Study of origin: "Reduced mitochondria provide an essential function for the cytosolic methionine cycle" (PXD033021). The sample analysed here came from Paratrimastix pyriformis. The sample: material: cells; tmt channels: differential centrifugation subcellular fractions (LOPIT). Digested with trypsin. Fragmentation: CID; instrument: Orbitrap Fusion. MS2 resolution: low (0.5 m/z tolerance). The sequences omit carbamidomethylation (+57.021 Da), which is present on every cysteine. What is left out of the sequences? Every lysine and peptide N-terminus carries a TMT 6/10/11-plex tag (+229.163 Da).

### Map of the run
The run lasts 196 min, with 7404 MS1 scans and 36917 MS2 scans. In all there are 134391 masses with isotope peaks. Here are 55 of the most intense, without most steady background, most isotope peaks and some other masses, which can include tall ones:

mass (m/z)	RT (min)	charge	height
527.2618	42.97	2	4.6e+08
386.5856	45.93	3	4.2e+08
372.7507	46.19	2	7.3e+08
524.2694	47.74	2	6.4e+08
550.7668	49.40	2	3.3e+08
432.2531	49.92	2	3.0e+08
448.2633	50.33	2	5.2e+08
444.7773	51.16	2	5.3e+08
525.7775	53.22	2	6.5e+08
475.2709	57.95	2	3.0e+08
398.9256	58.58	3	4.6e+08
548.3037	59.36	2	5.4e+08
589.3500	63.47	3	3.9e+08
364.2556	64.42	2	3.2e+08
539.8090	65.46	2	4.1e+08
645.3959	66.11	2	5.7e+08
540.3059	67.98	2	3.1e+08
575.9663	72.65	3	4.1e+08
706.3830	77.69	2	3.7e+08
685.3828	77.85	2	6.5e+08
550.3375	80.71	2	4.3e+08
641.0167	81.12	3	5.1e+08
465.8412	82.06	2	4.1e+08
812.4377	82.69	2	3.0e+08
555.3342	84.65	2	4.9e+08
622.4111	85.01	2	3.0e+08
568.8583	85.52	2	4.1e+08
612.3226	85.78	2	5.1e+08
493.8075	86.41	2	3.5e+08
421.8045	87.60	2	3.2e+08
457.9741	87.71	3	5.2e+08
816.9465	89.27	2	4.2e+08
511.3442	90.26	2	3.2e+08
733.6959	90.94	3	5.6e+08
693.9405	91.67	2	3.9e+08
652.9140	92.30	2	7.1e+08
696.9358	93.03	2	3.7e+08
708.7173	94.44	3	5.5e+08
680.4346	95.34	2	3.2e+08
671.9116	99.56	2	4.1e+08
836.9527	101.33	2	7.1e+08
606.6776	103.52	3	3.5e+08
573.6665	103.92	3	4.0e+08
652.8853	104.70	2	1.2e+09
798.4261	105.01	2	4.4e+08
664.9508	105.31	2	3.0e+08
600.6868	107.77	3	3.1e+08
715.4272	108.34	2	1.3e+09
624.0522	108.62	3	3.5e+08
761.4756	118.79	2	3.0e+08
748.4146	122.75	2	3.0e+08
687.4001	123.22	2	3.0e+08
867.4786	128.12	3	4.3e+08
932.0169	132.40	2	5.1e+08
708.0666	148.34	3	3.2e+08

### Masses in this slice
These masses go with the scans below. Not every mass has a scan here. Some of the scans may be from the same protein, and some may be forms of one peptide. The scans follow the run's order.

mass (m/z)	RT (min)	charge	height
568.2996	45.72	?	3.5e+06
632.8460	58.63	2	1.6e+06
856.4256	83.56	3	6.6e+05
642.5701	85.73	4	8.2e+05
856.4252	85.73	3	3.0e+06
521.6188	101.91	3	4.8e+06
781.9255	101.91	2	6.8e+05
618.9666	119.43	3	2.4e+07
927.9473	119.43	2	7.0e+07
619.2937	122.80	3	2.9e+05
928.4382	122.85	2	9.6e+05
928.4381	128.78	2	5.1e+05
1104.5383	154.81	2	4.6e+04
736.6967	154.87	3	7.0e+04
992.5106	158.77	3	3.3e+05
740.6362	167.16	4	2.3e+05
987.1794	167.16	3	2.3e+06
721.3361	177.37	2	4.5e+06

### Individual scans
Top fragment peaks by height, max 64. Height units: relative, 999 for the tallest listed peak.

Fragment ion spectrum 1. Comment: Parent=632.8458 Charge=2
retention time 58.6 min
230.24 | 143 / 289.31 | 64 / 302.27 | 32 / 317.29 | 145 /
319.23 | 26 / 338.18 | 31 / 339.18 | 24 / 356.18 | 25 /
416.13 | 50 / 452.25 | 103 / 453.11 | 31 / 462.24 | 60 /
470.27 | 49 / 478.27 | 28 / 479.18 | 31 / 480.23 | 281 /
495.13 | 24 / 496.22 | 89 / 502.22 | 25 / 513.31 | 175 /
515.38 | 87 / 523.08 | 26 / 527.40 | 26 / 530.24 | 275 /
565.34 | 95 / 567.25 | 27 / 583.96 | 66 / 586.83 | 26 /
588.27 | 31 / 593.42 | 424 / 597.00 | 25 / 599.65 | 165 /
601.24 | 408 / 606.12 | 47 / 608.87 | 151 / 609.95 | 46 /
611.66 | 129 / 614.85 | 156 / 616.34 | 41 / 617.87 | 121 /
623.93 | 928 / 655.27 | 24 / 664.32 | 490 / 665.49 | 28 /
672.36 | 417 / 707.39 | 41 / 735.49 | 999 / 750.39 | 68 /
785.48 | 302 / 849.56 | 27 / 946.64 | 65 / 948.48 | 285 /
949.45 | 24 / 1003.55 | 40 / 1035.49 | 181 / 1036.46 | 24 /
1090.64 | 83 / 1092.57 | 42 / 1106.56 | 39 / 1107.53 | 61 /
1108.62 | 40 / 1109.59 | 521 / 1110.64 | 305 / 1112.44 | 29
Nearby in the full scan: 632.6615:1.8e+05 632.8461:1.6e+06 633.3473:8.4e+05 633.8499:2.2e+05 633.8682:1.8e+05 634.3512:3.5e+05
Suggested sequence: SYLAAPNGSR 0.99
Labelled peaks:
230.24 | 143 "?" / 289.31 | 64 "a1" / 302.27 | 32 "y3-NH3" / 317.29 | 145 "b1" /
319.23 | 26 "y3" / 338.18 | 31 "?" / 339.18 | 24 "?" / 356.18 | 25 "?" /
416.13 | 50 "y4-NH3" / 452.25 | 103 "a2" / 453.11 | 31 "?" / 462.24 | 60 "b2-H2O" /
470.27 | 49 "?" / 478.27 | 28 "?" / 479.18 | 31 "?" / 480.23 | 281 "b2" /
495.13 | 24 "?" / 496.22 | 89 "?" / 502.22 | 25 "?" / 513.31 | 175 "y5-NH3" /
515.38 | 87 "?" / 523.08 | 26 "?" / 527.40 | 26 "?" / 530.24 | 275 "y5" /
565.34 | 95 "a3" / 567.25 | 27 "?" / 583.96 | 66 "?" / 586.83 | 26 "?" /
588.27 | 31 "?" / 593.42 | 424 "b3" / 597.00 | 25 "?" / 599.65 | 165 "?" /
601.24 | 408 "y6" / 606.12 | 47 "?" / 608.87 | 151 "?" / 609.95 | 46 "?" /
611.66 | 129 "?" / 614.85 | 156 "?" / 616.34 | 41 "?" / 617.87 | 121 "?" /
623.93 | 928 "prec-H2O++" / 655.27 | 24 "y7-NH3" / 664.32 | 490 "b4" / 665.49 | 28 "b4 iso1" /
672.36 | 417 "y7" / 707.39 | 41 "a5" / 735.49 | 999 "b5" / 750.39 | 68 "?" /
785.48 | 302 "y8" / 849.56 | 27 "?" / 946.64 | 65 "b7" / 948.48 | 285 "y9" /
949.45 | 24 "y9 iso1" / 1003.55 | 40 "b8" / 1035.49 | 181 "?" / 1036.46 | 24 "?" /
1090.64 | 83 "b9" / 1092.57 | 42 "?" / 1106.56 | 39 "?" / 1107.53 | 61 "?" /
1108.62 | 40 "?" / 1109.59 | 521 "?" / 1110.64 | 305 "?" / 1112.44 | 29 "?"

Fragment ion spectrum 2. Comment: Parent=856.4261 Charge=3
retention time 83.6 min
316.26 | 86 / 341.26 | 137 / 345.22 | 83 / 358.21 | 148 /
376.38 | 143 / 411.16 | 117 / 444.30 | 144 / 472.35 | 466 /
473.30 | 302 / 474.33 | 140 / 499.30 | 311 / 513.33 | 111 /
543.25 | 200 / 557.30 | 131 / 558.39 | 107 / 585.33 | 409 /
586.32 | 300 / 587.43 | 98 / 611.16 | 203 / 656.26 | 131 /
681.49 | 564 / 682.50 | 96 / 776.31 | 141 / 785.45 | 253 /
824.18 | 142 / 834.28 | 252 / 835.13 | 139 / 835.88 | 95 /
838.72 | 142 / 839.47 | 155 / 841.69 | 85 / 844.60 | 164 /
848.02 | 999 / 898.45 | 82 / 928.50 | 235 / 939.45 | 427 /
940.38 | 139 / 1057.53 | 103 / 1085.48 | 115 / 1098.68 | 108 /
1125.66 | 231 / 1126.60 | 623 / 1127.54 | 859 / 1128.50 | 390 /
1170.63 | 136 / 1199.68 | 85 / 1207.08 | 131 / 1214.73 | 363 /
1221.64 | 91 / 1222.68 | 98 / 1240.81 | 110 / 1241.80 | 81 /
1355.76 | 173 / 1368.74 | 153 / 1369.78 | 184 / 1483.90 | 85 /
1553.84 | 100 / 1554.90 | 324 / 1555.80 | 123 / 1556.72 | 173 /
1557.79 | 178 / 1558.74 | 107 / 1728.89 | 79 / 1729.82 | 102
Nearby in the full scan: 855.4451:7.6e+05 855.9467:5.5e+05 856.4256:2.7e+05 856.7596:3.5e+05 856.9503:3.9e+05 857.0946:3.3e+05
Suggested sequence: VGCETYPNAFTSGN[Deamidated]GTPAHK 0.85
Labelled peaks:
316.26 | 86 "?" / 341.26 | 137 "y4++" / 345.22 | 83 "?" / 358.21 | 148 "a2 or y1-H2O" /
376.38 | 143 "y1" / 411.16 | 117 "?" / 444.30 | 144 "?" / 472.35 | 466 "?" /
473.30 | 302 "?" / 474.33 | 140 "?" / 499.30 | 311 "?" / 513.33 | 111 "y2" /
543.25 | 200 "?" / 557.30 | 131 "?" / 558.39 | 107 "?" / 585.33 | 409 "?" /
586.32 | 300 "?" / 587.43 | 98 "?" / 611.16 | 203 "?" / 656.26 | 131 "?" /
681.49 | 564 "y4" / 682.50 | 96 "y4 iso1" / 776.31 | 141 "b5" / 785.45 | 253 "?" /
824.18 | 142 "?" / 834.28 | 252 "?" / 835.13 | 139 "?" / 835.88 | 95 "?" /
838.72 | 142 "?" / 839.47 | 155 "y6" / 841.69 | 85 "?" / 844.60 | 164 "?" /
848.02 | 999 "?" / 898.45 | 82 "?" / 928.50 | 235 "?" / 939.45 | 427 "b6" /
940.38 | 139 "b6 iso1" / 1057.53 | 103 "?" / 1085.48 | 115 "?" / 1098.68 | 108 "y9" /
1125.66 | 231 "?" / 1126.60 | 623 "?" / 1127.54 | 859 "?" / 1128.50 | 390 "?" /
1170.63 | 136 "?" / 1199.68 | 85 "y10" / 1207.08 | 131 "?" / 1214.73 | 363 "?" /
1221.64 | 91 "b9" / 1222.68 | 98 "?" / 1240.81 | 110 "?" / 1241.80 | 81 "?" /
1355.76 | 173 "?" / 1368.74 | 153 "b10" / 1369.78 | 184 "?" / 1483.90 | 85 "?" /
1553.84 | 100 "?" / 1554.90 | 324 "?" / 1555.80 | 123 "?" / 1556.72 | 173 "b12" /
1557.79 | 178 "b12 iso1" / 1558.74 | 107 "?" / 1728.89 | 79 "b14" / 1729.82 | 102 "b14 iso1"

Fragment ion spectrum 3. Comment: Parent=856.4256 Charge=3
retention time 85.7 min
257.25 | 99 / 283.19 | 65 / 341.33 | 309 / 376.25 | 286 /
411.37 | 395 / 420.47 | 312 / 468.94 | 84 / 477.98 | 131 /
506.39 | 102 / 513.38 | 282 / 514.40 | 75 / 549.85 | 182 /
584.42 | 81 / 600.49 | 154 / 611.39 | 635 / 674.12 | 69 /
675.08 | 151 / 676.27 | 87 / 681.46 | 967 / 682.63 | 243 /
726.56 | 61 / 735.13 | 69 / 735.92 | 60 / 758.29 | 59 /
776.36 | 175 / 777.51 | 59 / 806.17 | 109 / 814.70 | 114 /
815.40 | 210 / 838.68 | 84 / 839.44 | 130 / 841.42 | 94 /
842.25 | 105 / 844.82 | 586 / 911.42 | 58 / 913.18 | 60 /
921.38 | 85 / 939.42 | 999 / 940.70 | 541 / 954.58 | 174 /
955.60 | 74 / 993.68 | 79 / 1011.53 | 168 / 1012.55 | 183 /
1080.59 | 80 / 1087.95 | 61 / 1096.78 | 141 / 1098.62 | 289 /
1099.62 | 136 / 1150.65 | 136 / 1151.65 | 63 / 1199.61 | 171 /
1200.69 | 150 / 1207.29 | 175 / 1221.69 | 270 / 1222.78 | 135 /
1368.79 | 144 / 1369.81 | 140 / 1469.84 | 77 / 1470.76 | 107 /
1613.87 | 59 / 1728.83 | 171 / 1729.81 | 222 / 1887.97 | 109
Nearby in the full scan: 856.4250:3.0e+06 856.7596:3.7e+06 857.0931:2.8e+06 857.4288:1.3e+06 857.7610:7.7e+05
Same precursor as scan 2, but 2 min later. The peaks in common include scan 2's b14, y1, y2, y4, y4++, y6, y9 and y10.
Suggested sequence: VGCETYPNAFTSGN[Deamidated]GTPAHK 0.99
Labelled peaks:
257.25 | 99 "y2++" / 283.19 | 65 "?" / 341.33 | 309 "y4++" / 376.25 | 286 "y1" /
411.37 | 395 "?" / 420.47 | 312 "y6++" / 468.94 | 84 "?" / 477.98 | 131 "y7++" /
506.39 | 102 "y8++" / 513.38 | 282 "y2" / 514.40 | 75 "y2 iso1" / 549.85 | 182 "y9++" /
584.42 | 81 "y3" / 600.49 | 154 "y10++" / 611.39 | 635 "b9++" / 674.12 | 69 "y11++" /
675.08 | 151 "?" / 676.27 | 87 "?" / 681.46 | 967 "y4" / 682.63 | 243 "y4 iso1" /
726.56 | 61 "b11-H2O++" / 735.13 | 69 "?" / 735.92 | 60 "?" / 758.29 | 59 "b5-H2O" /
776.36 | 175 "b5" / 777.51 | 59 "b5 iso1" / 806.17 | 109 "?" / 814.70 | 114 "?" /
815.40 | 210 "y14++" / 838.68 | 84 "?" / 839.44 | 130 "y6" / 841.42 | 94 "?" /
842.25 | 105 "?" / 844.82 | 586 "?" / 911.42 | 58 "a6" / 913.18 | 60 "?" /
921.38 | 85 "b6-H2O" / 939.42 | 999 "b6" / 940.70 | 541 "?" / 954.58 | 174 "y7" /
955.60 | 74 "y7 iso1" / 993.68 | 79 "y8-H2O" / 1011.53 | 168 "y8" / 1012.55 | 183 "?" /
1080.59 | 80 "y9-H2O" / 1087.95 | 61 "?" / 1096.78 | 141 "b19++" / 1098.62 | 289 "y9" /
1099.62 | 136 "y9 iso1" / 1150.65 | 136 "b8" / 1151.65 | 63 "b8 iso1" / 1199.61 | 171 "y10" /
1200.69 | 150 "y10 iso1" / 1207.29 | 175 "?" / 1221.69 | 270 "b9" / 1222.78 | 135 "b9 iso1" /
1368.79 | 144 "b10" / 1369.81 | 140 "b10 iso1" / 1469.84 | 77 "b11" / 1470.76 | 107 "?" /
1613.87 | 59 "b13" / 1728.83 | 171 "b14" / 1729.81 | 222 "b14 iso1" / 1887.97 | 109 "?"

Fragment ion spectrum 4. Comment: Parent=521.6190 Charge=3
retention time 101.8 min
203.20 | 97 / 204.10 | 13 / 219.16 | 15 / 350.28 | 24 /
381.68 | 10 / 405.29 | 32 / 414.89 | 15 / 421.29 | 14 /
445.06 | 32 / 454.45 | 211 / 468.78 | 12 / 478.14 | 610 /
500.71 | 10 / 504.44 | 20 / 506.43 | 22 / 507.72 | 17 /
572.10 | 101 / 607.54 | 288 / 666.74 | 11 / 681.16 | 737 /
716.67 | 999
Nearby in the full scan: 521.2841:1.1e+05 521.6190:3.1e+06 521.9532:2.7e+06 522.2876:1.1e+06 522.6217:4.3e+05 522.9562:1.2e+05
Suggested sequence: HHPLNWQAFAL 0.99
Labelled peaks:
203.20 | 97 "y2" / 204.10 | 13 "?" / 219.16 | 15 "?" / 350.28 | 24 "y3" /
381.68 | 10 "?" / 405.29 | 32 "b8+++" / 414.89 | 15 "?" / 421.29 | 14 "?" /
445.06 | 32 "?" / 454.45 | 211 "b9+++" / 468.78 | 12 "?" / 478.14 | 610 "b10+++" /
500.71 | 10 "?" / 504.44 | 20 "?" / 506.43 | 22 "?" / 507.72 | 17 "?" /
572.10 | 101 "b7++" / 607.54 | 288 "b8++" / 666.74 | 11 "?" / 681.16 | 737 "b9++" /
716.67 | 999 "b10++"

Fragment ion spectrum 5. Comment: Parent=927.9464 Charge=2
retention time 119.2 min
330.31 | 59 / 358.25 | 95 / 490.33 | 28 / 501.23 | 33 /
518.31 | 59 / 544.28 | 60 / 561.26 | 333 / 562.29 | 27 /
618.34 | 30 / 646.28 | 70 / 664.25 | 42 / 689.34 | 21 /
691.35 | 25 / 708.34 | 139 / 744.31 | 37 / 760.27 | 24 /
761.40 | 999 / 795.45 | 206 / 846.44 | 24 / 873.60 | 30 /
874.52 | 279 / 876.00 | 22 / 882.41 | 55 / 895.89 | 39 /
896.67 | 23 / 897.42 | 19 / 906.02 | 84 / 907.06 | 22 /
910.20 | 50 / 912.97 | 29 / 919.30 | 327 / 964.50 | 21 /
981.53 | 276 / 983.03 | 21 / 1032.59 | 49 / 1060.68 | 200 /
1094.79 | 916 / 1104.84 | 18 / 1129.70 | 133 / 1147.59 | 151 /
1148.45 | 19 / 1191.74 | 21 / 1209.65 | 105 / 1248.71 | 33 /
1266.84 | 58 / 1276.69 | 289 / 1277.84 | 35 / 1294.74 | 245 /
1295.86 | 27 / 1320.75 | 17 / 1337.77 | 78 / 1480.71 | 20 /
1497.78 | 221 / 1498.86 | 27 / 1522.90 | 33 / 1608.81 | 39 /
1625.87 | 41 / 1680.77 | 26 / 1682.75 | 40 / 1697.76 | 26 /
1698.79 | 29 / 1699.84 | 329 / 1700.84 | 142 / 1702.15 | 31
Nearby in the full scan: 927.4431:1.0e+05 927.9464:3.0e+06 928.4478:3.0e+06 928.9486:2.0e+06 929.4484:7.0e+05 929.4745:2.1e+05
Suggested sequence: QCQDIWSFPMTGR 0.99
Labelled peaks:
330.31 | 59 "a1" / 358.25 | 95 "b1" / 490.33 | 28 "a2" / 501.23 | 33 "b2-NH3" /
518.31 | 59 "b2" / 544.28 | 60 "y5-NH3" / 561.26 | 333 "y5" / 562.29 | 27 "y5 iso1" /
618.34 | 30 "a3" / 646.28 | 70 "b3" / 664.25 | 42 "?" / 689.34 | 21 "?" /
691.35 | 25 "y6-NH3" / 708.34 | 139 "y6" / 744.31 | 37 "b4-NH3" / 760.27 | 24 "?" /
761.40 | 999 "b4" / 795.45 | 206 "y7" / 846.44 | 24 "a5" / 873.60 | 30 "?" /
874.52 | 279 "b5" / 876.00 | 22 "?" / 882.41 | 55 "?" / 895.89 | 39 "?" /
896.67 | 23 "?" / 897.42 | 19 "?" / 906.02 | 84 "?" / 907.06 | 22 "?" /
910.20 | 50 "?" / 912.97 | 29 "?" / 919.30 | 327 "prec-H2O++" / 964.50 | 21 "y8-NH3" /
981.53 | 276 "y8" / 983.03 | 21 "?" / 1032.59 | 49 "a6" / 1060.68 | 200 "b6" /
1094.79 | 916 "y9" / 1104.84 | 18 "?" / 1129.70 | 133 "b7-H2O" / 1147.59 | 151 "b7" /
1148.45 | 19 "b7 iso1" / 1191.74 | 21 "y10-H2O" / 1209.65 | 105 "y10" / 1248.71 | 33 "?" /
1266.84 | 58 "?" / 1276.69 | 289 "b8-H2O" / 1277.84 | 35 "b8-H2O iso1" / 1294.74 | 245 "b8" /
1295.86 | 27 "b8 iso1" / 1320.75 | 17 "y11-NH3" / 1337.77 | 78 "y11" / 1480.71 | 20 "y12-NH3" /
1497.78 | 221 "y12" / 1498.86 | 27 "y12 iso1" / 1522.90 | 33 "b10" / 1608.81 | 39 "?" /
1625.87 | 41 "?" / 1680.77 | 26 "b12" / 1682.75 | 40 "?" / 1697.76 | 26 "?" /
1698.79 | 29 "?" / 1699.84 | 329 "?" / 1700.84 | 142 "?" / 1702.15 | 31 "?"

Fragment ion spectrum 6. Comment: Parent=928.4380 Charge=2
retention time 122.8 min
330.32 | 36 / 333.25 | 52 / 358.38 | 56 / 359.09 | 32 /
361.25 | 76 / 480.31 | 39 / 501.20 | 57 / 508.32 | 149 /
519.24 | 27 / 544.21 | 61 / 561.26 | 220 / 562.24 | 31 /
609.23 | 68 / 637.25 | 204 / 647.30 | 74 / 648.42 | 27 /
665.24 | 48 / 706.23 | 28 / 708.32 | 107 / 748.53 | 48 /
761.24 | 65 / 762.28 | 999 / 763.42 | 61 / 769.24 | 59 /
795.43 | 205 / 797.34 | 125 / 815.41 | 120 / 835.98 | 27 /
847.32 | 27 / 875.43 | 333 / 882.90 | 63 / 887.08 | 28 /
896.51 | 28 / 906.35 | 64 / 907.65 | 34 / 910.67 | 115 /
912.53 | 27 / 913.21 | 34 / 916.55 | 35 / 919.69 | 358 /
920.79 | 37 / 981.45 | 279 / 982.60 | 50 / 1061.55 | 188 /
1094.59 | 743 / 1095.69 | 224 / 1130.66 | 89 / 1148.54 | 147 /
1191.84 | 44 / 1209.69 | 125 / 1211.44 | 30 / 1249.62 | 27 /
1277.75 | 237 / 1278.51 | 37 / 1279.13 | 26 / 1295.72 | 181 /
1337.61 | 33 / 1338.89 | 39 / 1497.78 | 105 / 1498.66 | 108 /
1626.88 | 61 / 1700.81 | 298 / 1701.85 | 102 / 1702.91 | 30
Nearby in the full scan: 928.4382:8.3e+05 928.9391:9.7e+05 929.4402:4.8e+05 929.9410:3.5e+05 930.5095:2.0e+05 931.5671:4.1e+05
Relative to scan 5, the neutral mass is about 0.98 Da heavier. The peaks in common include scan 5's y5, y6, y7, y8, y9, y10, y11 and y12.
Suggested sequence: Q[Deamidated]CQDIWSFPMTGR 0.90 / QCQ[Deamidated]DIWSFPMTGR 0.05
Labelled peaks (best match):
330.32 | 36 "?" / 333.25 | 52 "y3" / 358.38 | 56 "?" / 359.09 | 32 "?" /
361.25 | 76 "?" / 480.31 | 39 "?" / 501.20 | 57 "b2-H2O" / 508.32 | 149 "?" /
519.24 | 27 "b2" / 544.21 | 61 "y5-NH3" / 561.26 | 220 "y5" / 562.24 | 31 "y5 iso1" /
609.23 | 68 "?" / 637.25 | 204 "?" / 647.30 | 74 "b3" / 648.42 | 27 "b3 iso1" /
665.24 | 48 "?" / 706.23 | 28 "?" / 708.32 | 107 "y6" / 748.53 | 48 "?" /
761.24 | 65 "?" / 762.28 | 999 "b4" / 763.42 | 61 "b4 iso1" / 769.24 | 59 "?" /
795.43 | 205 "y7" / 797.34 | 125 "?" / 815.41 | 120 "?" / 835.98 | 27 "?" /
847.32 | 27 "?" / 875.43 | 333 "b5" / 882.90 | 63 "?" / 887.08 | 28 "?" /
896.51 | 28 "?" / 906.35 | 64 "?" / 907.65 | 34 "?" / 910.67 | 115 "?" /
912.53 | 27 "?" / 913.21 | 34 "?" / 916.55 | 35 "?" / 919.69 | 358 "prec-H2O++" /
920.79 | 37 "?" / 981.45 | 279 "y8" / 982.60 | 50 "y8 iso1" / 1061.55 | 188 "b6" /
1094.59 | 743 "y9" / 1095.69 | 224 "y9 iso1" / 1130.66 | 89 "b7-H2O" / 1148.54 | 147 "b7" /
1191.84 | 44 "?" / 1209.69 | 125 "y10" / 1211.44 | 30 "?" / 1249.62 | 27 "?" /
1277.75 | 237 "b8-H2O" / 1278.51 | 37 "?" / 1279.13 | 26 "?" / 1295.72 | 181 "b8" /
1337.61 | 33 "y11" / 1338.89 | 39 "?" / 1497.78 | 105 "y12" / 1498.66 | 108 "y12 iso1" /
1626.88 | 61 "?" / 1700.81 | 298 "?" / 1701.85 | 102 "?" / 1702.91 | 30 "?"

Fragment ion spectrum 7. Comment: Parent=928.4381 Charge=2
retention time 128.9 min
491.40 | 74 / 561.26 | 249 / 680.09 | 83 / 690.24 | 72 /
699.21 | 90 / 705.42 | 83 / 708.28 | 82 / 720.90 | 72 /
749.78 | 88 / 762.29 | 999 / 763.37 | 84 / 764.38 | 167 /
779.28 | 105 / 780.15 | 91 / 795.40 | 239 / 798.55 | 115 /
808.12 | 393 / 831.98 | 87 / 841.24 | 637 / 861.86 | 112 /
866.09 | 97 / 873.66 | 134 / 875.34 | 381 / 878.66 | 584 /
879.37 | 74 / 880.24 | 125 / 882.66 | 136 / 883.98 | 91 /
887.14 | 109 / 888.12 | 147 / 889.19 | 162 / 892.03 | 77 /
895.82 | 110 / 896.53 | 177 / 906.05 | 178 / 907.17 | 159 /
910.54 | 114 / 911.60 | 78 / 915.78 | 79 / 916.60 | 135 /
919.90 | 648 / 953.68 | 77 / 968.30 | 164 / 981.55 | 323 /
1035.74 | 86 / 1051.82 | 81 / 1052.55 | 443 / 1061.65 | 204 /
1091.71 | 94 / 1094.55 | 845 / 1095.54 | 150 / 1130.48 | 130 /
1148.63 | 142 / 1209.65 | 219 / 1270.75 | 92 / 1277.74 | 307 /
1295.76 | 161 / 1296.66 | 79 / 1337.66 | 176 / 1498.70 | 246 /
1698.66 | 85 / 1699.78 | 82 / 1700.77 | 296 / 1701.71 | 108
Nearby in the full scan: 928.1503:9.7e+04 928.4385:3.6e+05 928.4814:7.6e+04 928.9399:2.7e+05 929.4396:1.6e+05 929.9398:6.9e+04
The same precursor as scan 6, but 6 min later. The peaks in common include that scan's b8, y5, y6, y7, y8, y9, y10 and y11.
Suggested sequence: Q[Deamidated]CQDIWSFPMTGR 0.55 / QCQ[Deamidated]DIWSFPMTGR 0.40
Labelled peaks (best match):
491.40 | 74 "?" / 561.26 | 249 "y5" / 680.09 | 83 "?" / 690.24 | 72 "y6-H2O" /
699.21 | 90 "?" / 705.42 | 83 "?" / 708.28 | 82 "y6" / 720.90 | 72 "?" /
749.78 | 88 "?" / 762.29 | 999 "b4" / 763.37 | 84 "b4 iso1" / 764.38 | 167 "?" /
779.28 | 105 "?" / 780.15 | 91 "?" / 795.40 | 239 "y7" / 798.55 | 115 "?" /
808.12 | 393 "?" / 831.98 | 87 "?" / 841.24 | 637 "?" / 861.86 | 112 "?" /
866.09 | 97 "?" / 873.66 | 134 "?" / 875.34 | 381 "b5" / 878.66 | 584 "?" /
879.37 | 74 "?" / 880.24 | 125 "?" / 882.66 | 136 "?" / 883.98 | 91 "?" /
887.14 | 109 "?" / 888.12 | 147 "?" / 889.19 | 162 "?" / 892.03 | 77 "?" /
895.82 | 110 "?" / 896.53 | 177 "?" / 906.05 | 178 "?" / 907.17 | 159 "?" /
910.54 | 114 "?" / 911.60 | 78 "?" / 915.78 | 79 "?" / 916.60 | 135 "?" /
919.90 | 648 "?" / 953.68 | 77 "?" / 968.30 | 164 "?" / 981.55 | 323 "y8" /
1035.74 | 86 "?" / 1051.82 | 81 "?" / 1052.55 | 443 "?" / 1061.65 | 204 "b6" /
1091.71 | 94 "?" / 1094.55 | 845 "y9" / 1095.54 | 150 "y9 iso1" / 1130.48 | 130 "b7-H2O" /
1148.63 | 142 "b7" / 1209.65 | 219 "y10" / 1270.75 | 92 "?" / 1277.74 | 307 "b8-H2O" /
1295.76 | 161 "b8" / 1296.66 | 79 "b8 iso1" / 1337.66 | 176 "y11" / 1498.70 | 246 "?" /
1698.66 | 85 "?" / 1699.78 | 82 "?" / 1700.77 | 296 "?" / 1701.71 | 108 "?"

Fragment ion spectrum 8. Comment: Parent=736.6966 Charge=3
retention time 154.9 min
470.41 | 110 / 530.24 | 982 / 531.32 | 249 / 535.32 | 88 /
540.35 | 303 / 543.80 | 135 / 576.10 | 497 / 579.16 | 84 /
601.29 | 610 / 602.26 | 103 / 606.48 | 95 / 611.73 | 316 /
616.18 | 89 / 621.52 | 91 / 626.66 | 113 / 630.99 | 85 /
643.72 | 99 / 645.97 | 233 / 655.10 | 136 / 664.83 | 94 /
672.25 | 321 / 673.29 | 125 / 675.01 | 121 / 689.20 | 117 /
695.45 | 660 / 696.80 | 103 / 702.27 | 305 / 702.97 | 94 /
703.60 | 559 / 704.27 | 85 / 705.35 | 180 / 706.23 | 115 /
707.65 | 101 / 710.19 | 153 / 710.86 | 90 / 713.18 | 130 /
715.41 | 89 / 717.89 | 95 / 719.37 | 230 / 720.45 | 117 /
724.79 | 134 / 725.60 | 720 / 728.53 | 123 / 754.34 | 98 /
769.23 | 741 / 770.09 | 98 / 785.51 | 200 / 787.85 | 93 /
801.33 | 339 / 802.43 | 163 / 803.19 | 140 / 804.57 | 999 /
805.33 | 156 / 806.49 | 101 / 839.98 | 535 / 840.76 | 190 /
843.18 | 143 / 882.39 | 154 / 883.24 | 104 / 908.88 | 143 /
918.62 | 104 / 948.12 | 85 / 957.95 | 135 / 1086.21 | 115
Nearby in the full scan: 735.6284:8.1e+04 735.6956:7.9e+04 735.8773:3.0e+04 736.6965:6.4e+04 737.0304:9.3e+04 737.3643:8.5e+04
Relative to scan 1, the neutral mass is about 943.39 Da heavier. Shared peaks include that scan's y5, y6, y7 and y8.
Suggested sequence: DFGWFFGSSYLAAPNGSR 0.90
Labelled peaks:
470.41 | 110 "?" / 530.24 | 982 "y5" / 531.32 | 249 "y5 iso1" / 535.32 | 88 "?" /
540.35 | 303 "?" / 543.80 | 135 "?" / 576.10 | 497 "?" / 579.16 | 84 "?" /
601.29 | 610 "y6" / 602.26 | 103 "y6 iso1" / 606.48 | 95 "?" / 611.73 | 316 "?" /
616.18 | 89 "?" / 621.52 | 91 "?" / 626.66 | 113 "?" / 630.99 | 85 "b9++" /
643.72 | 99 "?" / 645.97 | 233 "?" / 655.10 | 136 "?" / 664.83 | 94 "?" /
672.25 | 321 "y7" / 673.29 | 125 "y7 iso1" / 675.01 | 121 "?" / 689.20 | 117 "?" /
695.45 | 660 "?" / 696.80 | 103 "?" / 702.27 | 305 "?" / 702.97 | 94 "?" /
703.60 | 559 "b10-H2O++" / 704.27 | 85 "?" / 705.35 | 180 "?" / 706.23 | 115 "?" /
707.65 | 101 "?" / 710.19 | 153 "?" / 710.86 | 90 "?" / 713.18 | 130 "?" /
715.41 | 89 "?" / 717.89 | 95 "?" / 719.37 | 230 "?" / 720.45 | 117 "?" /
724.79 | 134 "?" / 725.60 | 720 "?" / 728.53 | 123 "?" / 754.34 | 98 "?" /
769.23 | 741 "b11++" / 770.09 | 98 "?" / 785.51 | 200 "y8" / 787.85 | 93 "?" /
801.33 | 339 "?" / 802.43 | 163 "?" / 803.19 | 140 "?" / 804.57 | 999 "b12++" /
805.33 | 156 "?" / 806.49 | 101 "?" / 839.98 | 535 "b13++" / 840.76 | 190 "?" /
843.18 | 143 "?" / 882.39 | 154 "b5" / 883.24 | 104 "b5 iso1" / 908.88 | 143 "?" /
918.62 | 104 "?" / 948.12 | 85 "?" / 957.95 | 135 "?" / 1086.21 | 115 "?"

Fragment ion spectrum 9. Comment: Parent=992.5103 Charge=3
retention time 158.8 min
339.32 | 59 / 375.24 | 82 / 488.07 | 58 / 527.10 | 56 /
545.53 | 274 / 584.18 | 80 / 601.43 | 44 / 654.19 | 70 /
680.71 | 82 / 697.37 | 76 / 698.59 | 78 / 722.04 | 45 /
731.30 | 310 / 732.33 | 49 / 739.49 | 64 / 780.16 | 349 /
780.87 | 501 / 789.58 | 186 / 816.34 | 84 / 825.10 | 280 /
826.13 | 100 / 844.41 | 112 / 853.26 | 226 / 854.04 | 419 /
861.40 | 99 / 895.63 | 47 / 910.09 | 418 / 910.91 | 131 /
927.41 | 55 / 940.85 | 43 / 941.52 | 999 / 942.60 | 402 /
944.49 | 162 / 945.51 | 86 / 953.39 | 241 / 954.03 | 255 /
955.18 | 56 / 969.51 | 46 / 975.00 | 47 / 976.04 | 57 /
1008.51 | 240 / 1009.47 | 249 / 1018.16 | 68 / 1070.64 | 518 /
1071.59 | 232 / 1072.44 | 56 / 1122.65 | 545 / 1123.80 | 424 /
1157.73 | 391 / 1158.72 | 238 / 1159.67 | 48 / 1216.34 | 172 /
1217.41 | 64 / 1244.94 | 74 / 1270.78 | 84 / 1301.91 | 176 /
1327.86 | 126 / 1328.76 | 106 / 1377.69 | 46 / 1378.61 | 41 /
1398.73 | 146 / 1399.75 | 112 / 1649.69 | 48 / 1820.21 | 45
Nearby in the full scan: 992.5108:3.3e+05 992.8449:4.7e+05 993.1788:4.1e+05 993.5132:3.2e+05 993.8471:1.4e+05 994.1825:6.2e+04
Suggested sequence: NGAEM[Oxidation]IFNPSATVAGLSEPLWGIEAR 0.99
Labelled peaks:
339.32 | 59 "?" / 375.24 | 82 "y3" / 488.07 | 58 "?" / 527.10 | 56 "?" /
545.53 | 274 "y5" / 584.18 | 80 "b4-NH3" / 601.43 | 44 "b4" / 654.19 | 70 "?" /
680.71 | 82 "?" / 697.37 | 76 "?" / 698.59 | 78 "?" / 722.04 | 45 "?" /
731.30 | 310 "y6" / 732.33 | 49 "y6 iso1" / 739.49 | 64 "?" / 780.16 | 349 "?" /
780.87 | 501 "b13-H2O++" / 789.58 | 186 "b13++" / 816.34 | 84 "?" / 825.10 | 280 "b14++" /
826.13 | 100 "?" / 844.41 | 112 "?" / 853.26 | 226 "b15++" / 854.04 | 419 "?" /
861.40 | 99 "b6" / 895.63 | 47 "?" / 910.09 | 418 "b16++" / 910.91 | 131 "?" /
927.41 | 55 "y18++" / 940.85 | 43 "?" / 941.52 | 999 "y8" / 942.60 | 402 "y8 iso1" /
944.49 | 162 "b17-H2O++" / 945.51 | 86 "?" / 953.39 | 241 "b17++" / 954.03 | 255 "?" /
955.18 | 56 "?" / 969.51 | 46 "?" / 975.00 | 47 "?" / 976.04 | 57 "?" /
1008.51 | 240 "b7" / 1009.47 | 249 "b18-H2O++ or b18-NH3++" / 1018.16 | 68 "b18++" / 1070.64 | 518 "y9" /
1071.59 | 232 "y9 iso1" / 1072.44 | 56 "?" / 1122.65 | 545 "b8" / 1123.80 | 424 "b8 iso1" /
1157.73 | 391 "y10" / 1158.72 | 238 "y10 iso1" / 1159.67 | 48 "?" / 1216.34 | 172 "b21++" /
1217.41 | 64 "?" / 1244.94 | 74 "b22++" / 1270.78 | 84 "y11" / 1301.91 | 176 "?" /
1327.86 | 126 "y12" / 1328.76 | 106 "y12 iso1" / 1377.69 | 46 "b11" / 1378.61 | 41 "b11 iso1" /
1398.73 | 146 "y13" / 1399.75 | 112 "y13 iso1" / 1649.69 | 48 "?" / 1820.21 | 45 "?"

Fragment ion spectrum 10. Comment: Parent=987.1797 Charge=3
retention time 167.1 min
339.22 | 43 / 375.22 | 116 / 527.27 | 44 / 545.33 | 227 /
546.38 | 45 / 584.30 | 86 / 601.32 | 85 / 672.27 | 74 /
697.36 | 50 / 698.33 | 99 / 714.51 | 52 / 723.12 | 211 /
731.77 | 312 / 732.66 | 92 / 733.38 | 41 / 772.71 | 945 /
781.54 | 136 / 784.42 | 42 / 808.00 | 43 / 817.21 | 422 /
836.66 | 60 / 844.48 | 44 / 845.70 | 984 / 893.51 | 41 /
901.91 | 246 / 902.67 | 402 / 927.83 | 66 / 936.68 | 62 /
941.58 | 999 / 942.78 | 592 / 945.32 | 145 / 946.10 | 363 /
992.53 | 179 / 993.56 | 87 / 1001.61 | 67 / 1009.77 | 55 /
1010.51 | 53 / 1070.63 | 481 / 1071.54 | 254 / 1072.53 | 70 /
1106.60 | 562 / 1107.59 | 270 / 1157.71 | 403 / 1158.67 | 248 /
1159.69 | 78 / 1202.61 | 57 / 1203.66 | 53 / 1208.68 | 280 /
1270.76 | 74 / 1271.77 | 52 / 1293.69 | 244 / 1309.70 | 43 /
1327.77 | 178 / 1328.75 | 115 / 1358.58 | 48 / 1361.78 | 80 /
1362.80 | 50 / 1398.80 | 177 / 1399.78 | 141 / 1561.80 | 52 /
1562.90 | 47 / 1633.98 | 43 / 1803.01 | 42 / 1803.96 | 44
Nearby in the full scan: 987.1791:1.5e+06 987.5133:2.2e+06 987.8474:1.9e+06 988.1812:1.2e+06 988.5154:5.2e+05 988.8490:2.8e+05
Relative to scan 9, this peptide measures about 15.99 Da lighter. The peaks in common include that scan's y5, y8, y9, y10, y11, y12, y13 and y18++. Shifted by that mass, divided by the ion's charge: scan 9's b7 to 992.53, b8 to 1106.60, b11 to 1361.78, b13++ to 781.54, b14++ to 817.21.
Suggested sequence: NGAEMIFNPSATVAGLSEPLWGIEAR 0.99
Labelled peaks:
339.22 | 43 "?" / 375.22 | 116 "y3" / 527.27 | 44 "y5-H2O" / 545.33 | 227 "y5" /
546.38 | 45 "y5 iso1" / 584.30 | 86 "b4-NH3" / 601.32 | 85 "b4" / 672.27 | 74 "?" /
697.36 | 50 "?" / 698.33 | 99 "?" / 714.51 | 52 "?" / 723.12 | 211 "?" /
731.77 | 312 "?" / 732.66 | 92 "?" / 733.38 | 41 "?" / 772.71 | 945 "b13-H2O++" /
781.54 | 136 "b13++" / 784.42 | 42 "?" / 808.00 | 43 "b14-H2O++" / 817.21 | 422 "b14++" /
836.66 | 60 "b15-H2O++" / 844.48 | 44 "y7" / 845.70 | 984 "b15++" / 893.51 | 41 "?" /
901.91 | 246 "b16++" / 902.67 | 402 "?" / 927.83 | 66 "y18++" / 936.68 | 62 "b17-H2O++" /
941.58 | 999 "y8" / 942.78 | 592 "?" / 945.32 | 145 "b17++" / 946.10 | 363 "?" /
992.53 | 179 "b7" / 993.56 | 87 "b7 iso1" / 1001.61 | 67 "?" / 1009.77 | 55 "?" /
1010.51 | 53 "?" / 1070.63 | 481 "y9" / 1071.54 | 254 "y9 iso1" / 1072.53 | 70 "?" /
1106.60 | 562 "b8" / 1107.59 | 270 "b8 iso1" / 1157.71 | 403 "y10" / 1158.67 | 248 "y10 iso1" /
1159.69 | 78 "?" / 1202.61 | 57 "?" / 1203.66 | 53 "?" / 1208.68 | 280 "?" /
1270.76 | 74 "y11" / 1271.77 | 52 "y11 iso1" / 1293.69 | 244 "?" / 1309.70 | 43 "y12-H2O" /
1327.77 | 178 "y12" / 1328.75 | 115 "y12 iso1" / 1358.58 | 48 "?" / 1361.78 | 80 "b11" /
1362.80 | 50 "b11 iso1" / 1398.80 | 177 "y13" / 1399.78 | 141 "y13 iso1" / 1561.80 | 52 "b13" /
1562.90 | 47 "b13 iso1" / 1633.98 | 43 "?" / 1803.01 | 42 "b16" / 1803.96 | 44 "b16 iso1"

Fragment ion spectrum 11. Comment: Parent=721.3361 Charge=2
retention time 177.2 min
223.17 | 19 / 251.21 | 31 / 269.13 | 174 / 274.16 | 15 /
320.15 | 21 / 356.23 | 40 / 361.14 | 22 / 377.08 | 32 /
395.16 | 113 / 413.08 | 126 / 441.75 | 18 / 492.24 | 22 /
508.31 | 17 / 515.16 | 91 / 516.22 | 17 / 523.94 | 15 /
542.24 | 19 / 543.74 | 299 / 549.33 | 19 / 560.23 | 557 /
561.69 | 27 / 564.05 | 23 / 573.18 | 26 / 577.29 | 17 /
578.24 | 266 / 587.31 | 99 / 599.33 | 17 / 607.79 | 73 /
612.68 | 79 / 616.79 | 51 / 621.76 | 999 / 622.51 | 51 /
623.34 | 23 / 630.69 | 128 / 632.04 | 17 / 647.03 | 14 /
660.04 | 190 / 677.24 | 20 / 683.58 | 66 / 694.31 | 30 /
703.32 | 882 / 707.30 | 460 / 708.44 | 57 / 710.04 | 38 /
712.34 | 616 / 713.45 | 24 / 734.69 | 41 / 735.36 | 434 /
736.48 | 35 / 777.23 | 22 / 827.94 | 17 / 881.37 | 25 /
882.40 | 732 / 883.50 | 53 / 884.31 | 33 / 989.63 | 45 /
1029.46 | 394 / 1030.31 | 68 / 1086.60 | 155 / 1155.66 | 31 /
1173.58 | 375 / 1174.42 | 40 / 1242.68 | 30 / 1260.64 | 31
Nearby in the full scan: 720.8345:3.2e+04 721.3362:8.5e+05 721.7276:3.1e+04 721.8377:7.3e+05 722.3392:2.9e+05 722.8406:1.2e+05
Suggested sequence: DFGWFFGSSY 0.99
Labelled peaks:
223.17 | 19 "?" / 251.21 | 31 "?" / 269.13 | 174 "y2" / 274.16 | 15 "?" /
320.15 | 21 "?" / 356.23 | 40 "y3" / 361.14 | 22 "?" / 377.08 | 32 "?" /
395.16 | 113 "y4-H2O" / 413.08 | 126 "y4" / 441.75 | 18 "?" / 492.24 | 22 "b2" /
508.31 | 17 "?" / 515.16 | 91 "?" / 516.22 | 17 "?" / 523.94 | 15 "?" /
542.24 | 19 "y5-H2O" / 543.74 | 299 "?" / 549.33 | 19 "?" / 560.23 | 557 "y5" /
561.69 | 27 "?" / 564.05 | 23 "?" / 573.18 | 26 "?" / 577.29 | 17 "?" /
578.24 | 266 "?" / 587.31 | 99 "?" / 599.33 | 17 "?" / 607.79 | 73 "?" /
612.68 | 79 "?" / 616.79 | 51 "?" / 621.76 | 999 "?" / 622.51 | 51 "?" /
623.34 | 23 "?" / 630.69 | 128 "?" / 632.04 | 17 "?" / 647.03 | 14 "?" /
660.04 | 190 "?" / 677.24 | 20 "?" / 683.58 | 66 "?" / 694.31 | 30 "?" /
703.32 | 882 "?" / 707.30 | 460 "y6" / 708.44 | 57 "y6 iso1" / 710.04 | 38 "?" /
712.34 | 616 "prec-H2O++" / 713.45 | 24 "?" / 734.69 | 41 "?" / 735.36 | 434 "b4" /
736.48 | 35 "b4 iso1" / 777.23 | 22 "?" / 827.94 | 17 "?" / 881.37 | 25 "?" /
882.40 | 732 "b5" / 883.50 | 53 "b5 iso1" / 884.31 | 33 "?" / 989.63 | 45 "?" /
1029.46 | 394 "b6" / 1030.31 | 68 "b6 iso1" / 1086.60 | 155 "b7" / 1155.66 | 31 "b8-H2O" /
1173.58 | 375 "b8" / 1174.42 | 40 "b8 iso1" / 1242.68 | 30 "b9-H2O" / 1260.64 | 31 "b9"

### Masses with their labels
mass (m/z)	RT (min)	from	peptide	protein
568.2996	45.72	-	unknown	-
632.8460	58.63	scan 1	SYLAAPNGSR	Beta-alanine synthase (A0ABQ8UCJ0)
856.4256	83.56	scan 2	VGCETYPNAFTSGN[Deamidated]GTPAHK	Beta-alanine synthase (A0ABQ8UCJ0)
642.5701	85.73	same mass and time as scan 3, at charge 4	VGCETYPNAFTSGN[Deamidated]GTPAHK	Beta-alanine synthase (A0ABQ8UCJ0)
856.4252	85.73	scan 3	VGCETYPNAFTSGN[Deamidated]GTPAHK	Beta-alanine synthase (A0ABQ8UCJ0)
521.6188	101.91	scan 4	HHPLNWQAFAL	Beta-alanine synthase (A0ABQ8UCJ0)
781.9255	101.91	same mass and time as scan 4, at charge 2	HHPLNWQAFAL	Beta-alanine synthase (A0ABQ8UCJ0)
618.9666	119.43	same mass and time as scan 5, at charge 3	QCQDIWSFPMTGR	Beta-alanine synthase (A0ABQ8UCJ0)
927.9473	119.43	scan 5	QCQDIWSFPMTGR	Beta-alanine synthase (A0ABQ8UCJ0)
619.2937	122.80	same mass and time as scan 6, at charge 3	Q[Deamidated]CQDIWSFPMTGR (site uncertain)	Beta-alanine synthase (A0ABQ8UCJ0)
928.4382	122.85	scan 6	Q[Deamidated]CQDIWSFPMTGR (site uncertain)	Beta-alanine synthase (A0ABQ8UCJ0)
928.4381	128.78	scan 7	Q[Deamidated]CQDIWSFPMTGR (site uncertain)	Beta-alanine synthase (A0ABQ8UCJ0)
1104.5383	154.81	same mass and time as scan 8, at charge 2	DFGWFFGSSYLAAPNGSR	Beta-alanine synthase (A0ABQ8UCJ0)
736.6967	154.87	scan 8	DFGWFFGSSYLAAPNGSR	Beta-alanine synthase (A0ABQ8UCJ0)
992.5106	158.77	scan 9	NGAEM[Oxidation]IFNPSATVAGLSEPLWGIEAR	Beta-alanine synthase (A0ABQ8UCJ0)
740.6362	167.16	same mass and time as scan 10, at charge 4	NGAEMIFNPSATVAGLSEPLWGIEAR	Beta-alanine synthase (A0ABQ8UCJ0)
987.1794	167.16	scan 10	NGAEMIFNPSATVAGLSEPLWGIEAR	Beta-alanine synthase (A0ABQ8UCJ0)
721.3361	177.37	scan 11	DFGWFFGSSY	Beta-alanine synthase (A0ABQ8UCJ0)

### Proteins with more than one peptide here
- Scans 1, 2, 3, 4, 5, 6, 7, 8, 9, 10 and 11: 7 peptides of Beta-alanine synthase (PAPYR_7641, A0ABQ8UCJ0). These scans cover residues 240-276, 292-329 and 352-364 of its 410 residues.